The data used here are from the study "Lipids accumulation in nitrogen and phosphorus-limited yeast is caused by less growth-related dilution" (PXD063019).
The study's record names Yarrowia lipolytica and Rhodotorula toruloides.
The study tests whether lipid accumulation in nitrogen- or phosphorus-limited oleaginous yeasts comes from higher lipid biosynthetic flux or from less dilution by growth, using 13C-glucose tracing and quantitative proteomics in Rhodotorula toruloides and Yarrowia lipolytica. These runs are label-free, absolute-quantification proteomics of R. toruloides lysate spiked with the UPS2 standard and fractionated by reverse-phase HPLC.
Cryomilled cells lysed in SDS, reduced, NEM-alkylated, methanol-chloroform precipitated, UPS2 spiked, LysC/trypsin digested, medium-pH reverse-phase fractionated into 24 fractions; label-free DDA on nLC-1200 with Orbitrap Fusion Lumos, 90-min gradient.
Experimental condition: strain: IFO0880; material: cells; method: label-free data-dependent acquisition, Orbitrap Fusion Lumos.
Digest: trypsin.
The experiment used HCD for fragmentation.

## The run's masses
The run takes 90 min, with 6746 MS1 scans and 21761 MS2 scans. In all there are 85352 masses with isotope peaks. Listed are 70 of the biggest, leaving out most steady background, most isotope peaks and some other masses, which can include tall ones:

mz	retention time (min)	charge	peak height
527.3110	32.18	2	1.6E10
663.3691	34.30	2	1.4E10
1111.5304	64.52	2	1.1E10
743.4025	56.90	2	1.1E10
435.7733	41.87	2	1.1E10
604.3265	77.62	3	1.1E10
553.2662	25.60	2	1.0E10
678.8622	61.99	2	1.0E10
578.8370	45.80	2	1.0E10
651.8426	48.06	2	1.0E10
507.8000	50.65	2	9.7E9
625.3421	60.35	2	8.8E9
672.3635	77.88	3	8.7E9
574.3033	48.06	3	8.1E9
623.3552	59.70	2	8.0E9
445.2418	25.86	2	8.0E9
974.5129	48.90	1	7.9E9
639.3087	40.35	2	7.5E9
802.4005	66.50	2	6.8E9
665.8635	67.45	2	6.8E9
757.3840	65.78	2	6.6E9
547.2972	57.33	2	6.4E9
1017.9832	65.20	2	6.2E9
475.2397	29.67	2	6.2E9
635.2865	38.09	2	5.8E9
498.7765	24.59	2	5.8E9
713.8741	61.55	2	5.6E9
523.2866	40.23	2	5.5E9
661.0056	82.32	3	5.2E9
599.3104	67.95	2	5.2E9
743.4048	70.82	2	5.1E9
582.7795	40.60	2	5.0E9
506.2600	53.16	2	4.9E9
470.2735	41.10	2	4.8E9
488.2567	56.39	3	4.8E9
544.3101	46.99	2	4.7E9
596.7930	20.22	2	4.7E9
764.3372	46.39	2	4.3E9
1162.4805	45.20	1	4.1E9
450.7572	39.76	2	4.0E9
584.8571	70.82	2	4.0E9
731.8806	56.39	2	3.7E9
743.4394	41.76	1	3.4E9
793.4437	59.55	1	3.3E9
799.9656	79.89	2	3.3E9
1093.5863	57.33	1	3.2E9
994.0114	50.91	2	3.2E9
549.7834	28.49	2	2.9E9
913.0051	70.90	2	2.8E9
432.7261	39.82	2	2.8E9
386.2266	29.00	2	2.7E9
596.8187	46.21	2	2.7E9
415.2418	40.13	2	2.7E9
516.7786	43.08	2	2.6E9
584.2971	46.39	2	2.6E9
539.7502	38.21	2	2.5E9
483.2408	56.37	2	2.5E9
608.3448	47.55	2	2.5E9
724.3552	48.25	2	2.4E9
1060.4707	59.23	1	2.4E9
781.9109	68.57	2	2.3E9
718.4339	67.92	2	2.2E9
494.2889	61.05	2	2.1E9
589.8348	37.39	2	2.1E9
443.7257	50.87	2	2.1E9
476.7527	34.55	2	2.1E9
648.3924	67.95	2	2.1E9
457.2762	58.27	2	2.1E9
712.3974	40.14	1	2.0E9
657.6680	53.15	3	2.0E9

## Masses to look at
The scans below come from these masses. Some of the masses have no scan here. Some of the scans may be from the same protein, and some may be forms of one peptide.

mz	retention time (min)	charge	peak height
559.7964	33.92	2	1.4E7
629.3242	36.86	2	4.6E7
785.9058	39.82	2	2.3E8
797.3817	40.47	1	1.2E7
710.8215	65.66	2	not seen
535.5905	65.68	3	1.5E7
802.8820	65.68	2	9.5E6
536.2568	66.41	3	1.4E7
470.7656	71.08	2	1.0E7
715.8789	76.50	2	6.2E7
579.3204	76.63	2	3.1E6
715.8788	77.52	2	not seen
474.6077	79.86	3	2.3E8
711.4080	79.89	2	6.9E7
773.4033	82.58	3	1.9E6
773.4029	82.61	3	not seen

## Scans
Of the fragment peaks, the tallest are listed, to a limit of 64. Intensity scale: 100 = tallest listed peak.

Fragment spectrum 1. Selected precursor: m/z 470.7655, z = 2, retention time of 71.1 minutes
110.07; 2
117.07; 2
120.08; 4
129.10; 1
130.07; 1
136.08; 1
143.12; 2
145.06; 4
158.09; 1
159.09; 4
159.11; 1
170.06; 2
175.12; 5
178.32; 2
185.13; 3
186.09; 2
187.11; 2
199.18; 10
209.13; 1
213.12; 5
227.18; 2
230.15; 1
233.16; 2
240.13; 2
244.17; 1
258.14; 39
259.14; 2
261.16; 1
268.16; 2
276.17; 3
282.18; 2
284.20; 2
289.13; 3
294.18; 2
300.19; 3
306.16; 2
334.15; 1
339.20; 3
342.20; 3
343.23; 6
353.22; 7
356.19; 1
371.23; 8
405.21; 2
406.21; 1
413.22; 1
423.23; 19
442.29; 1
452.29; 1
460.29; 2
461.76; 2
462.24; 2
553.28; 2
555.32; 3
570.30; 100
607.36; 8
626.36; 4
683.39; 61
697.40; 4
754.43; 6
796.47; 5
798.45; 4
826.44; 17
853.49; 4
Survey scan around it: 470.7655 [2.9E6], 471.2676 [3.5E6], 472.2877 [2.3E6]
Peptide: SGLIFFTR (prob. 0.99)
Source protein: FGENESH: predicted gene_6.26 protein (FGENESH: predicted gene_6.26, A0A0K3CE77)
Explained peaks: 570.30 [y4] | 683.39 [y5] | 258.14 [b3] | 423.23 [y3] | 199.18 [LI-CO internal] | 371.23 [b4] | 353.22 [b4-H2O] | 343.23 [a4] | 796.47 [y6] | 175.12 [y1] | 120.08 [imm(F)] | 145.06 [b2] | 853.49 [y7] | 276.17 [y2] | 342.20 [y5^2] | 227.18 [LI internal] | 553.28 [y4-NH3] | 284.20 [GLI internal] | 240.13 [b3-H2O] | 461.76 [prec-H2O^2] | 117.07 [a2] | 259.14 [y2-NH3] | 158.09 [y1-NH3] | 230.15 [a3] | 406.21 [y3-NH3]

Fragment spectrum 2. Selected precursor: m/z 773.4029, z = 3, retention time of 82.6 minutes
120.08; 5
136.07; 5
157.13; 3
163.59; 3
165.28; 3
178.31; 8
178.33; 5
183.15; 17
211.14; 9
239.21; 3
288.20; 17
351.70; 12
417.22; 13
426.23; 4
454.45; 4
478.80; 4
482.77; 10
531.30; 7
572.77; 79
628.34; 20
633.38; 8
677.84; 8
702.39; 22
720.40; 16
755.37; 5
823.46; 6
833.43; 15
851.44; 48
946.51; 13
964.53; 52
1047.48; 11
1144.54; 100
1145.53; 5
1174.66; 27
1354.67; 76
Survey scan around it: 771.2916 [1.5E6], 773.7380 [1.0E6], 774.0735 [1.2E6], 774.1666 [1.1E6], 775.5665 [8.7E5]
Peptide: HTLPAISMIPIPSSNMPQDLR (prob. 0.90)
Source protein: Chromatin modification-related protein EAF3 (FGENESH: predicted gene_9.269, A0A0K3CK49)
Explained peaks: 1144.54 [y10] | 572.77 [y10^2] | 1354.67 [y12] | 964.53 [b9] | 851.44 [b8] | 1174.66 [b11] | 702.39 [b7-H2O] | 628.34 [y5] | 288.20 [y2] | 183.15 [LP-CO internal] | 720.40 [b7] | 833.43 [b8-H2O] | 417.22 [b8-H2O^2] | 946.51 [b9-H2O] | 351.70 [b7-H2O^2] | 1047.48 [y9] | 482.77 [b9^2] | 211.14 [LP internal] | 633.38 [b6] | 677.84 [y12^2] | 426.23 [b8^2]

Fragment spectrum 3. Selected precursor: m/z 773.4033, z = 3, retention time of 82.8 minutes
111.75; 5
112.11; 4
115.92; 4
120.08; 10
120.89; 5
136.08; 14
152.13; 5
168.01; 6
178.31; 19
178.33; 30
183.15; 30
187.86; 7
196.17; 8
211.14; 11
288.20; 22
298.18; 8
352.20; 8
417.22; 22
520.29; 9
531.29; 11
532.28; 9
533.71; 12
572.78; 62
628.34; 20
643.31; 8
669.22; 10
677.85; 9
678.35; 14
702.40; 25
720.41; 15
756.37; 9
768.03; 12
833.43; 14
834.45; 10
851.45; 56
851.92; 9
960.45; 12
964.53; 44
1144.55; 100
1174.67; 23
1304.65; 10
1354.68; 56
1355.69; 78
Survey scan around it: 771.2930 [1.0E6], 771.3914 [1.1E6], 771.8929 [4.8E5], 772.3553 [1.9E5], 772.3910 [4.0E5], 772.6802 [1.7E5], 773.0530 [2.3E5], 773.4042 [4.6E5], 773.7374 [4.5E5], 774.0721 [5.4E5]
Same precursor as scan 2 and at about the same time. Recurring here: that scan's b9, b11, y2, y5, y10, y10^2, y12 and y12^2.
Peptide: HTLPAISMIPIPSSNMPQDLR (prob. 0.99)
Source protein: Chromatin modification-related protein EAF3 (FGENESH: predicted gene_9.269, A0A0K3CK49)
Explained peaks: 1144.55 [y10] | 1355.69 [y12+i] | 572.78 [y10^2] | 851.45 [b8] | 1354.68 [y12] | 964.53 [b9] | 183.15 [LP-CO internal] | 702.40 [b7-H2O] | 1174.67 [b11] | 417.22 [b8-H2O^2] | 288.20 [y2] | 628.34 [y5] | 720.41 [b7] | 678.35 [y12^2+i] | 833.43 [b8-H2O] | 960.45 [y8] | 531.29 [y4] | 211.14 [LP internal] | 677.85 [y12^2] | 520.29 [b5] | 352.20 [b3] | 298.18 [IPS internal]

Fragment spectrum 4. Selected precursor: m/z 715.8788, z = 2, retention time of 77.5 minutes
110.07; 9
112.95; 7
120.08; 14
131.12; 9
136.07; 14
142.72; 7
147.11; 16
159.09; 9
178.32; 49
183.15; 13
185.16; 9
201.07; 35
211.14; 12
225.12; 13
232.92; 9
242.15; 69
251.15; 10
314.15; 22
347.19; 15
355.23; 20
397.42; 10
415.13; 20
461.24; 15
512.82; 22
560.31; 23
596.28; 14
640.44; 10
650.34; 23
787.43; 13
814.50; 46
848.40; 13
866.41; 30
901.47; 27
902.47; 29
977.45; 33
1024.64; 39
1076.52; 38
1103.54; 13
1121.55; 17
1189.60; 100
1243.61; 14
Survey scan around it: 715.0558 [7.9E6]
Peptide: IQLVDDWEAITK (prob. 0.90)
Source protein: Chromatin modification-related protein EAF3 (FGENESH: predicted gene_9.269, A0A0K3CK49)
Explained peaks: 1189.60 [y10] | 242.15 [b2] | 1076.52 [y9] | 977.45 [y8] | 355.23 [b3] | 147.11 [y1] | 225.12 [b2-NH3] | 159.09 [imm(W)]

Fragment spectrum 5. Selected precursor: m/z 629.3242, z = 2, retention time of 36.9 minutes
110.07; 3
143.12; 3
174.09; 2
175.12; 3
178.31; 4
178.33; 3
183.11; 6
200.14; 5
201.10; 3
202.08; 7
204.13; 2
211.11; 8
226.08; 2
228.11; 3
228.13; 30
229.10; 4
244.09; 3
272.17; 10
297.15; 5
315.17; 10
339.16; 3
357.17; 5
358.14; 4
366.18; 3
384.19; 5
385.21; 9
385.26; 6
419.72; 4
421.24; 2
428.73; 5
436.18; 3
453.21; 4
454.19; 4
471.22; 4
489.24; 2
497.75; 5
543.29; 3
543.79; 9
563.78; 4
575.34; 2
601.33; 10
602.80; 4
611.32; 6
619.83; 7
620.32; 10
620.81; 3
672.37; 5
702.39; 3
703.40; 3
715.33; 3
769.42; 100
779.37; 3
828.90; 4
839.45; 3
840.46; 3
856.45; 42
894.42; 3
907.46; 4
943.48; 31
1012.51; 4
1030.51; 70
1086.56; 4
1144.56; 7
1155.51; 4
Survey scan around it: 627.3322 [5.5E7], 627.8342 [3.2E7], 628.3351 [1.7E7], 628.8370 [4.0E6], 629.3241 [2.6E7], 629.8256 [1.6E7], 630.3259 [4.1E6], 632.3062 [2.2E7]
Peptide: LNSSSPASELPR (prob. 0.99)
Source protein: GAF domain-containing protein (FGENESH: predicted gene_9.378, A0A0K3CPQ5)
Explained peaks: 769.42 [y7] | 1030.51 [y10] | 856.45 [y8] | 943.48 [y9] | 228.13 [b2] | 272.17 [y2] | 601.33 [y5] | 315.17 [b3] | 620.32 [prec-H2O^2] | 385.21 [y7^2] | 211.11 [b2-NH3] | 1144.56 [y11] | 202.08 [NS internal] | 385.26 [y3] | 672.37 [y6] | 384.19 [b4-H2O] | 200.14 [a2] | 297.15 [b3-H2O] | 428.73 [y8^2] | 419.72 [y8-H2O^2] | 471.22 [b5-H2O] | 1012.51 [y10-H2O] | 563.78 [y11-H2O^2] | 620.81 [prec-NH3^2] | 175.12 [y1] | 174.09 [NS-CO internal]

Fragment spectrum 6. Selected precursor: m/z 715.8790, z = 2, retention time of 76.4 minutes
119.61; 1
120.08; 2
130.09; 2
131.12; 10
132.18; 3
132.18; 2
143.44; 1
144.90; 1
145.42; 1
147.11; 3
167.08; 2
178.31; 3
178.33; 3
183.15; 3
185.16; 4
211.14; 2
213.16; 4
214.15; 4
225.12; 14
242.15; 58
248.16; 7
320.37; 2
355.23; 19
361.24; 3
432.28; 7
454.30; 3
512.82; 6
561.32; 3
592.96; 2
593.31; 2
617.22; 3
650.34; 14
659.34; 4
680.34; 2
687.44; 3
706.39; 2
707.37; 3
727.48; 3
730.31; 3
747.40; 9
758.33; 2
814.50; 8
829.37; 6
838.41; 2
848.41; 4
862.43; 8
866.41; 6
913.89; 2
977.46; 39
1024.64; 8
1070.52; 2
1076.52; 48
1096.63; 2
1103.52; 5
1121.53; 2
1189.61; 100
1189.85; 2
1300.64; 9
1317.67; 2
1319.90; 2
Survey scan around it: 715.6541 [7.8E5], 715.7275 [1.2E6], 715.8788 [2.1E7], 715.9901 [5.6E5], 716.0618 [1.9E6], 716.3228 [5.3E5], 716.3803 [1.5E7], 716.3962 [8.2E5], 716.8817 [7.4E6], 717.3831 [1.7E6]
Same precursor as scan 4. Shared peaks include scan 4's b2, b3, y1, y8, y9 and y10.
Peptide: IQLVDDWEAITK (prob. 0.99)
Source protein: Chromatin modification-related protein EAF3 (FGENESH: predicted gene_9.269, A0A0K3CK49)
Explained peaks: 1189.61 [y10] | 242.15 [b2] | 1076.52 [y9] | 977.46 [y8] | 355.23 [b3] | 650.34 [y11-H2O^2] | 225.12 [b2-NH3] | 747.40 [y6] | 1300.64 [y11-NH3] | 862.43 [y7] | 248.16 [y2] | 432.28 [y4] | 214.15 [a2] | 659.34 [y11^2] | 361.24 [y3] | 454.30 [b4] | 707.37 [prec-NH3^2] | 561.32 [y5] | 147.11 [y1] | 1317.67 [y11] | 1070.52 [b9] | 130.09 [y1-NH3]
Probably mixed in: LVEHNSWPSAPLSSPIIGLK/3 at m/z 715.73, with 213.16 [b2] | 680.34 [b6] | 814.50 [y8] | 866.41 [b7] | 1024.64 [y10] | 1121.53 [b10]

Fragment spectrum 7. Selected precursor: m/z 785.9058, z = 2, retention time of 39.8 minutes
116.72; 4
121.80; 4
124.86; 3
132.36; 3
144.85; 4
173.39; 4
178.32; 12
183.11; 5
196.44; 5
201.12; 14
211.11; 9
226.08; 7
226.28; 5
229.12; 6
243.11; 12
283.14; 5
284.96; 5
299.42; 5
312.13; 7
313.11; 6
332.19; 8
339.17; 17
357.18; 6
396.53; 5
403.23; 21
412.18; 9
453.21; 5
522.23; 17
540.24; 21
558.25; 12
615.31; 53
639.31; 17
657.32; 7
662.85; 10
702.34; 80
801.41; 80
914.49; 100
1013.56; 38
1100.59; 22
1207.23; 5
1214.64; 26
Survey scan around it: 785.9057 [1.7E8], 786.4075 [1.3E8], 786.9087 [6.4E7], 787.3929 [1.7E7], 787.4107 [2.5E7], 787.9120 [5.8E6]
Peptide: EVQNSVIVSPDAGGAK (prob. 0.99)
Source protein: ribose-phosphate diphosphokinase (RHTO0S_20e01882g, A0A061BFP0)
Explained peaks: 914.49 [y10] | 801.41 [y9] | 702.34 [y8] | 615.31 [y7] | 1013.56 [y11] | 1214.64 [y13] | 1100.59 [y12] | 403.23 [y5] | 540.24 [b5-H2O] | 339.17 [b3-H2O] | 639.31 [b6-H2O] | 201.12 [a2] | 558.25 [b5] | 243.11 [QN internal] | 662.85 [y14-H2O^2] | 211.11 [b2-H2O] | 332.19 [y4] | 657.32 [b6] | 229.12 [b2] | 357.18 [b3] | 453.21 [b4-H2O]

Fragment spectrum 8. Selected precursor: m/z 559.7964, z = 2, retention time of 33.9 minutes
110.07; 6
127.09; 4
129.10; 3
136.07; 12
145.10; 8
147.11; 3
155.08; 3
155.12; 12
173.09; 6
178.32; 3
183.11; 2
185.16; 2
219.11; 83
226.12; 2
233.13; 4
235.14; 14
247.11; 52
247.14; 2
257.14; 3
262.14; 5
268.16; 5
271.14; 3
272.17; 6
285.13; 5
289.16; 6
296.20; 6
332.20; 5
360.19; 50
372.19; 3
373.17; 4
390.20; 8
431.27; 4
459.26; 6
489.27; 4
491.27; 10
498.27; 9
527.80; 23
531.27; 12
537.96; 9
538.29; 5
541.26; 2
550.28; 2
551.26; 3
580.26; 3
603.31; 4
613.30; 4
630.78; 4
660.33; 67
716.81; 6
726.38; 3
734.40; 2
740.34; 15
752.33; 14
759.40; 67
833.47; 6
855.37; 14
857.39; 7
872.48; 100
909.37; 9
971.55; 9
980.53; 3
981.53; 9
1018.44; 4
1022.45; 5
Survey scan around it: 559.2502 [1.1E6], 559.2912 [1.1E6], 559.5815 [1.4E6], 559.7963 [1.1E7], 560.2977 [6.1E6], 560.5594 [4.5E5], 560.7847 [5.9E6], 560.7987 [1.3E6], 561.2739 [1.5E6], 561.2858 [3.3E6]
Peptide: M[Oxidation]VLVGNVQDK (prob. 0.99)
Source protein: ribose-phosphate diphosphokinase (RHTO0S_20e01882g, A0A061BFP0)
Explained peaks: 872.48 [y8] | 219.11 [a2] | 759.40 [y7] | 660.33 [y6] | 247.11 [b2] | 360.19 [b3] | 527.80 [prec-CH4SO^2] | 971.55 [y9] | 390.20 [y3] | 459.26 [b4] | 296.20 [b3-CH4SO] | 262.14 [y2] | 332.20 [a3] | 431.27 [a4] | 603.31 [y5] | 613.30 [b6-NH3] | 373.17 [y3-NH3] | 489.27 [y4] | 147.11 [y1] | 372.19 [y3-H2O] | 129.10 [y1-H2O] | 271.14 [VGN internal] | 183.11 [b2-CH4SO]

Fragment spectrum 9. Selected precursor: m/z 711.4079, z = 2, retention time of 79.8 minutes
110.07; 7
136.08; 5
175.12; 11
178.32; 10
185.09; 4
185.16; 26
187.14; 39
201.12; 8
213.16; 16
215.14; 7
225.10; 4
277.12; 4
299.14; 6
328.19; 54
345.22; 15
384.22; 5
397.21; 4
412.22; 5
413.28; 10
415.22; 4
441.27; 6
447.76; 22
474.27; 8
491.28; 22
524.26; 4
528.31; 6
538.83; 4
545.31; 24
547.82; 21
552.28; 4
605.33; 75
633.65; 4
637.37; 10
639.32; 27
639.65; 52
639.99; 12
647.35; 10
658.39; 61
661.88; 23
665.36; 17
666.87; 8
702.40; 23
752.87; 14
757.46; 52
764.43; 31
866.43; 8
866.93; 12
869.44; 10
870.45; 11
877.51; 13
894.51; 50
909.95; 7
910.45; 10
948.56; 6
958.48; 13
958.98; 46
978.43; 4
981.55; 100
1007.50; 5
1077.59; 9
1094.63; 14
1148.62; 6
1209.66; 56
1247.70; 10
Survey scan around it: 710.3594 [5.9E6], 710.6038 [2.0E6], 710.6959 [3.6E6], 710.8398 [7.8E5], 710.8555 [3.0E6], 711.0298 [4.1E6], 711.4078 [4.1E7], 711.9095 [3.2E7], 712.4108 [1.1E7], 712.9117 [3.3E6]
Peptide: VIDISHVLAEAVR (prob. 0.99)
Source protein: ribose-phosphate diphosphokinase (RHTO0S_20e01882g, A0A061BFP0)
Explained peaks: 981.55 [y9] | 605.33 [y11^2] | 658.39 [y6] | 1209.66 [y11] | 328.19 [b3] | 757.46 [y7] | 894.51 [y8] | 764.43 [b7] | 185.16 [a2] | 545.31 [y5] | 661.88 [y12^2] | 702.40 [prec-H2O^2] | 447.76 [y8^2] | 491.28 [y9^2] | 547.82 [y10^2] | 665.36 [b6] | 213.16 [b2] | 345.22 [y3] | 1094.63 [y10] | 877.51 [b8] | 175.12 [y1] | 413.28 [a4] | 647.35 [b6-H2O] | 637.37 [a6] | 1247.70 [b12] | 1077.59 [b10] | 474.27 [y4] | 201.12 [IS internal] | 110.07 [imm(H)] | 1148.62 [b11] | 441.27 [b4] | 528.31 [b5] | 225.10 [SH internal]

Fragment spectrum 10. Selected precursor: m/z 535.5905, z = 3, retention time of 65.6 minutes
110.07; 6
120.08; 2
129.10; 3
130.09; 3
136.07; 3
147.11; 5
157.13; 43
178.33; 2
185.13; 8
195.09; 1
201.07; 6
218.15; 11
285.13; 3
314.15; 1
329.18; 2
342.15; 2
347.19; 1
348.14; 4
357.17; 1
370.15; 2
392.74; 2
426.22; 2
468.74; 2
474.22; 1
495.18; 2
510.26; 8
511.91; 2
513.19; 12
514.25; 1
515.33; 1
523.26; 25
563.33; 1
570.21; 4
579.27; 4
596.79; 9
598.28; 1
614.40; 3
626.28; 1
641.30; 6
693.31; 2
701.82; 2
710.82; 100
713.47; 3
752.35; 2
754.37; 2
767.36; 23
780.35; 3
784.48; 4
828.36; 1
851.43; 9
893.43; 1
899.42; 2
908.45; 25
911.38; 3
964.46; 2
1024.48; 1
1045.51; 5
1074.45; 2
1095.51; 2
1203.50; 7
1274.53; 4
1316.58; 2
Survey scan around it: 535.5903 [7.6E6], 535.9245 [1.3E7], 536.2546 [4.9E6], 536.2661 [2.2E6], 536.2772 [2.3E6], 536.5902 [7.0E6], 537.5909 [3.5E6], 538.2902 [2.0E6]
Peptide: ALC[Nethylmaleimide]FHGPLMYEAK (prob. 0.99)
Source protein: Chromatin modification-related protein EAF3 (FGENESH: predicted gene_9.269, A0A0K3CK49)
Explained peaks: 710.82 [y11^2] | 157.13 [a2] | 908.45 [y8] | 523.26 [y9^2] | 767.36 [y12^2] | 513.19 [C[Nethylmaleimide]FH internal] | 218.15 [y2] | 851.43 [y7] | 596.79 [y10^2] | 185.13 [b2] | 510.26 [y4] | 641.30 [y5] | 110.07 [imm(H)] | 1045.51 [y9] | 147.11 [y1] | 570.21 [C[Nethylmaleimide]FHG internal] | 129.10 [y1-H2O] | 285.13 [FH internal] | 130.09 [y1-NH3] | 136.07 [imm(Y)] | 701.82 [y11-H2O^2] | 964.46 [b8] | 511.91 [y12^3] | 329.18 [y3-H2O] | 120.08 [imm(F)] | 1095.51 [b9] | 426.22 [y7^2] | 342.15 [LC[Nethylmaleimide] internal] | 195.09 [HG internal] | 314.15 [LC[Nethylmaleimide]-CO internal] | 347.19 [y3] | 514.25 [y9-H2O^2] | 626.28 [LC[Nethylmaleimide]FH internal] | 474.22 [y11^3]

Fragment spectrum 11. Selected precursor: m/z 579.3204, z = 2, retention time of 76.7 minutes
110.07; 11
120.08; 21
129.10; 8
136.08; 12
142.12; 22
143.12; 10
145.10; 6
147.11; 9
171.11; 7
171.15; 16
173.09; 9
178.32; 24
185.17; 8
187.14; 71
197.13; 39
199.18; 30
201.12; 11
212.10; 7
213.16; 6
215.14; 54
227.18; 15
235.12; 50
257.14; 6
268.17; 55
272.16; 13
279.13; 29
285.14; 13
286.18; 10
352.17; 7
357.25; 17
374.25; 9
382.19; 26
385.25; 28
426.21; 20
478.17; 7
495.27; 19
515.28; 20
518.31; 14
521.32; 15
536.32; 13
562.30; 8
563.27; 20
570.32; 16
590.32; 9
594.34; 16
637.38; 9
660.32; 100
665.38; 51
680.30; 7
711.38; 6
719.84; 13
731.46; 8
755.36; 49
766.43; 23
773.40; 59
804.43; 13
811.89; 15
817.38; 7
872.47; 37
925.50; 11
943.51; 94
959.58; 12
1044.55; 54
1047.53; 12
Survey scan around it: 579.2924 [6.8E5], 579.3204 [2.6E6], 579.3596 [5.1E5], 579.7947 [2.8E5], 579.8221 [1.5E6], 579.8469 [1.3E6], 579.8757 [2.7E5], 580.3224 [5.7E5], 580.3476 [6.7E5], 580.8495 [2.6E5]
Peptide: ITAVLPHFPY (prob. 0.99)
Source protein: ribose-phosphate diphosphokinase (RHTO0S_20e01882g, A0A061BFP0)
Explained peaks: 660.32 [y5] | 943.51 [y8] | 187.14 [a2] | 773.40 [y6] | 268.17 [b3-H2O] | 1044.55 [y9] | 215.14 [b2] | 235.12 [PH internal] | 197.13 [b2-H2O] | 872.47 [y7] | 279.13 [y2] | 385.25 [b4] | 382.19 [PHF internal] | 120.08 [imm(F)] | 426.21 [y3] | 563.27 [y4] | 495.27 [LPHF internal] | 357.25 [a4] | 570.32 [prec-H2O^2] | 272.16 [TAV internal] | 285.14 [HF internal] | 136.08 [imm(Y)] | 110.07 [imm(H)] | 143.12 [AV-CO internal] | 286.18 [b3] | 173.09 [TA internal] | 171.11 [AV internal] | 145.10 [TA-CO internal]

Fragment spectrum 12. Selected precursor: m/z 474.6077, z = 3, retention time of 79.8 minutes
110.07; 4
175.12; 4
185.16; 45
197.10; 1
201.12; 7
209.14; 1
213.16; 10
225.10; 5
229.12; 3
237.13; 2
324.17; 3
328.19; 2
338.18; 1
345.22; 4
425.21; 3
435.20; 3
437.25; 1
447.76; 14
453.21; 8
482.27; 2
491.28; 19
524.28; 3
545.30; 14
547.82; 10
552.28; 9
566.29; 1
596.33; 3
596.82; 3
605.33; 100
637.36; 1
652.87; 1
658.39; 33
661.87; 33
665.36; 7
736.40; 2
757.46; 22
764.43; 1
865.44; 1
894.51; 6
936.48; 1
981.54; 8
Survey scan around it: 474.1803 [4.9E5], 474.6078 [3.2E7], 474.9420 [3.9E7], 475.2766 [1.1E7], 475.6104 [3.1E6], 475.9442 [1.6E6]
The same neutral mass as scan 9, in a different charge state and at about the same time. The peaks in common include scan 9's y7, y8, y8^2, y9, y9^2, y10^2, y11^2 and y12^2.
Peptide: VIDISHVLAEAVR (prob. 0.99)
Source protein: ribose-phosphate diphosphokinase (RHTO0S_20e01882g, A0A061BFP0)
Explained peaks: 605.33 [y11^2] | 185.16 [a2] | 661.87 [y12^2] | 658.39 [y6] | 757.46 [y7] | 491.28 [y9^2] | 447.76 [y8^2] | 545.30 [y5] | 547.82 [y10^2] | 213.16 [b2] | 981.54 [y9] | 453.21 [DISH internal] | 201.12 [IS internal] | 665.36 [b6] | 894.51 [y8] | 225.10 [SH internal] | 345.22 [y3] | 110.07 [imm(H)] | 175.12 [y1] | 596.33 [y11-H2O^2] | 229.12 [ID internal] | 596.82 [y11-NH3^2] | 324.17 [SHV internal] | 328.19 [b3] | 482.27 [y9-H2O^2] | 237.13 [HV internal] | 437.25 [ISHV internal] | 652.87 [y12-H2O^2] | 197.10 [SH-CO internal] | 764.43 [b7] | 338.18 [ISH internal] | 209.14 [HV-CO internal]

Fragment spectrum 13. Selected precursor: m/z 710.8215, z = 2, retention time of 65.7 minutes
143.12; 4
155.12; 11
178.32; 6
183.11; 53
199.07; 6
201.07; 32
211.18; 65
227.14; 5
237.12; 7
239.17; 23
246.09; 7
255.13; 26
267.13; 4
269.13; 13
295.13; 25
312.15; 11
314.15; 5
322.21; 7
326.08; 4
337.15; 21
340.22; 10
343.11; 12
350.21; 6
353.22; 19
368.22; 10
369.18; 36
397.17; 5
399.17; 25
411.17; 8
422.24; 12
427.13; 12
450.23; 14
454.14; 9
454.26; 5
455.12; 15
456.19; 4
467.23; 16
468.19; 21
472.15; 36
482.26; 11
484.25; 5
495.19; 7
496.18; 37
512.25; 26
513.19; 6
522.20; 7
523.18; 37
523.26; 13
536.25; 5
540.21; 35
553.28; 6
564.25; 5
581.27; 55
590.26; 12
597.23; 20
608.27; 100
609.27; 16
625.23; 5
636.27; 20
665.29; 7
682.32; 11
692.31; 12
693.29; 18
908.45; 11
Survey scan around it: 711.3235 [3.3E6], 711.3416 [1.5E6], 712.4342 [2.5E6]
Peptide: none found

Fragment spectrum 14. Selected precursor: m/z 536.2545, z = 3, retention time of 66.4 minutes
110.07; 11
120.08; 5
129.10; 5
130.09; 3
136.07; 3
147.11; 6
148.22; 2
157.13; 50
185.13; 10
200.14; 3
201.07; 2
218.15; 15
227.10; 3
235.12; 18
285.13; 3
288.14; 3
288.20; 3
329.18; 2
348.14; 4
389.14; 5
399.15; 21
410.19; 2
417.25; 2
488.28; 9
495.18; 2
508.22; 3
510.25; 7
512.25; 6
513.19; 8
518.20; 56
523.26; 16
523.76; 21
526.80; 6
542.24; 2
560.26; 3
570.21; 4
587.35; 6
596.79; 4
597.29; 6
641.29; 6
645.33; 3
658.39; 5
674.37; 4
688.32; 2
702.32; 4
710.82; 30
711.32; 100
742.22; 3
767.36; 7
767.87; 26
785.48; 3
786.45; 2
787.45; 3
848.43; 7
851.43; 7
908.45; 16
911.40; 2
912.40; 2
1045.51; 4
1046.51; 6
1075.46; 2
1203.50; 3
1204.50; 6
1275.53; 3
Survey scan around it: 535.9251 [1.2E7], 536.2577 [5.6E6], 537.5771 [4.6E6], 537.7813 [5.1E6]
Peptide: ALC[Nethylmaleimide]FHGPLMYEAK at M+2 (prob. 0.90)
Source protein: Chromatin modification-related protein EAF3 (FGENESH: predicted gene_9.269, A0A0K3CK49)
Explained peaks: 711.32 [y11^2+i] | 157.13 [a2] | 710.82 [y11^2] | 767.87 [y12^2+i] | 523.76 [y9^2+i] | 908.45 [y8] | 523.26 [y9^2] | 218.15 [y2] | 110.07 [imm(H)] | 185.13 [b2] | 513.19 [C[Nethylmaleimide]FH internal] | 851.43 [y7] | 767.36 [y12^2] | 510.25 [y4] | 147.11 [y1] | 597.29 [y10^2+i] | 1046.51 [y9+i] | 641.29 [y5] | 129.10 [y1-H2O] | 120.08 [imm(F)] | 596.79 [y10^2] | 1045.51 [y9] | 570.21 [C[Nethylmaleimide]FHG internal] | 136.07 [imm(Y)] | 130.09 [y1-NH3] | 200.14 [y2-H2O] | 329.18 [y3-H2O] | 542.24 [b4-H2O]

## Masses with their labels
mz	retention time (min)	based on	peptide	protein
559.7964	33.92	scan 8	M[Oxidation]VLVGNVQDK	ribose-phosphate diphosphokinase (A0A061BFP0)
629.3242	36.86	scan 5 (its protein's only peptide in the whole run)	LNSSSPASELPR	GAF domain-containing protein (A0A0K3CPQ5) (rests on one peptide)
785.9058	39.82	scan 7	EVQNSVIVSPDAGGAK	ribose-phosphate diphosphokinase (A0A061BFP0)
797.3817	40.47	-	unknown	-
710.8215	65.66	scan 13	unknown	-
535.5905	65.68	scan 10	ALC[Nethylmaleimide]FHGPLMYEAK	Chromatin modification-related protein EAF3 (A0A0K3CK49)
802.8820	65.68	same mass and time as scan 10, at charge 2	ALC[Nethylmaleimide]FHGPLMYEAK	Chromatin modification-related protein EAF3 (A0A0K3CK49)
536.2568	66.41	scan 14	ALC[Nethylmaleimide]FHGPLMYEAK at M+2	Chromatin modification-related protein EAF3 (A0A0K3CK49)
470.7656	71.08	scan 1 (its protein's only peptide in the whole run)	SGLIFFTR	FGENESH: predicted gene_6.26 protein (A0A0K3CE77) (rests on one peptide)
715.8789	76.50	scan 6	IQLVDDWEAITK	Chromatin modification-related protein EAF3 (A0A0K3CK49)
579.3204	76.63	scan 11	ITAVLPHFPY	ribose-phosphate diphosphokinase (A0A061BFP0)
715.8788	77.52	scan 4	IQLVDDWEAITK	Chromatin modification-related protein EAF3 (A0A0K3CK49)
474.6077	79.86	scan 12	VIDISHVLAEAVR	ribose-phosphate diphosphokinase (A0A061BFP0)
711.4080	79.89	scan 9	VIDISHVLAEAVR	ribose-phosphate diphosphokinase (A0A061BFP0)
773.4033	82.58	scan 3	HTLPAISMIPIPSSNMPQDLR	Chromatin modification-related protein EAF3 (A0A0K3CK49)
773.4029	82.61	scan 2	HTLPAISMIPIPSSNMPQDLR	Chromatin modification-related protein EAF3 (A0A0K3CK49)

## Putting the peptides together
- Scans 2, 3, 4, 6, 10 and 14: 3 peptides of Chromatin modification-related protein EAF3 (FGENESH: predicted gene_9.269, A0A0K3CK49). These scans cover residues 636-656, 957-969 and 1093-1104 of its 1250 residues.
- Scans 7, 8, 9, 11 and 12: 4 peptides of ribose-phosphate diphosphokinase (RHTO0S_20e01882g, A0A061BFP0). These scans cover residues 91-100, 169-184, 213-222 and 297-309 of its 365 residues.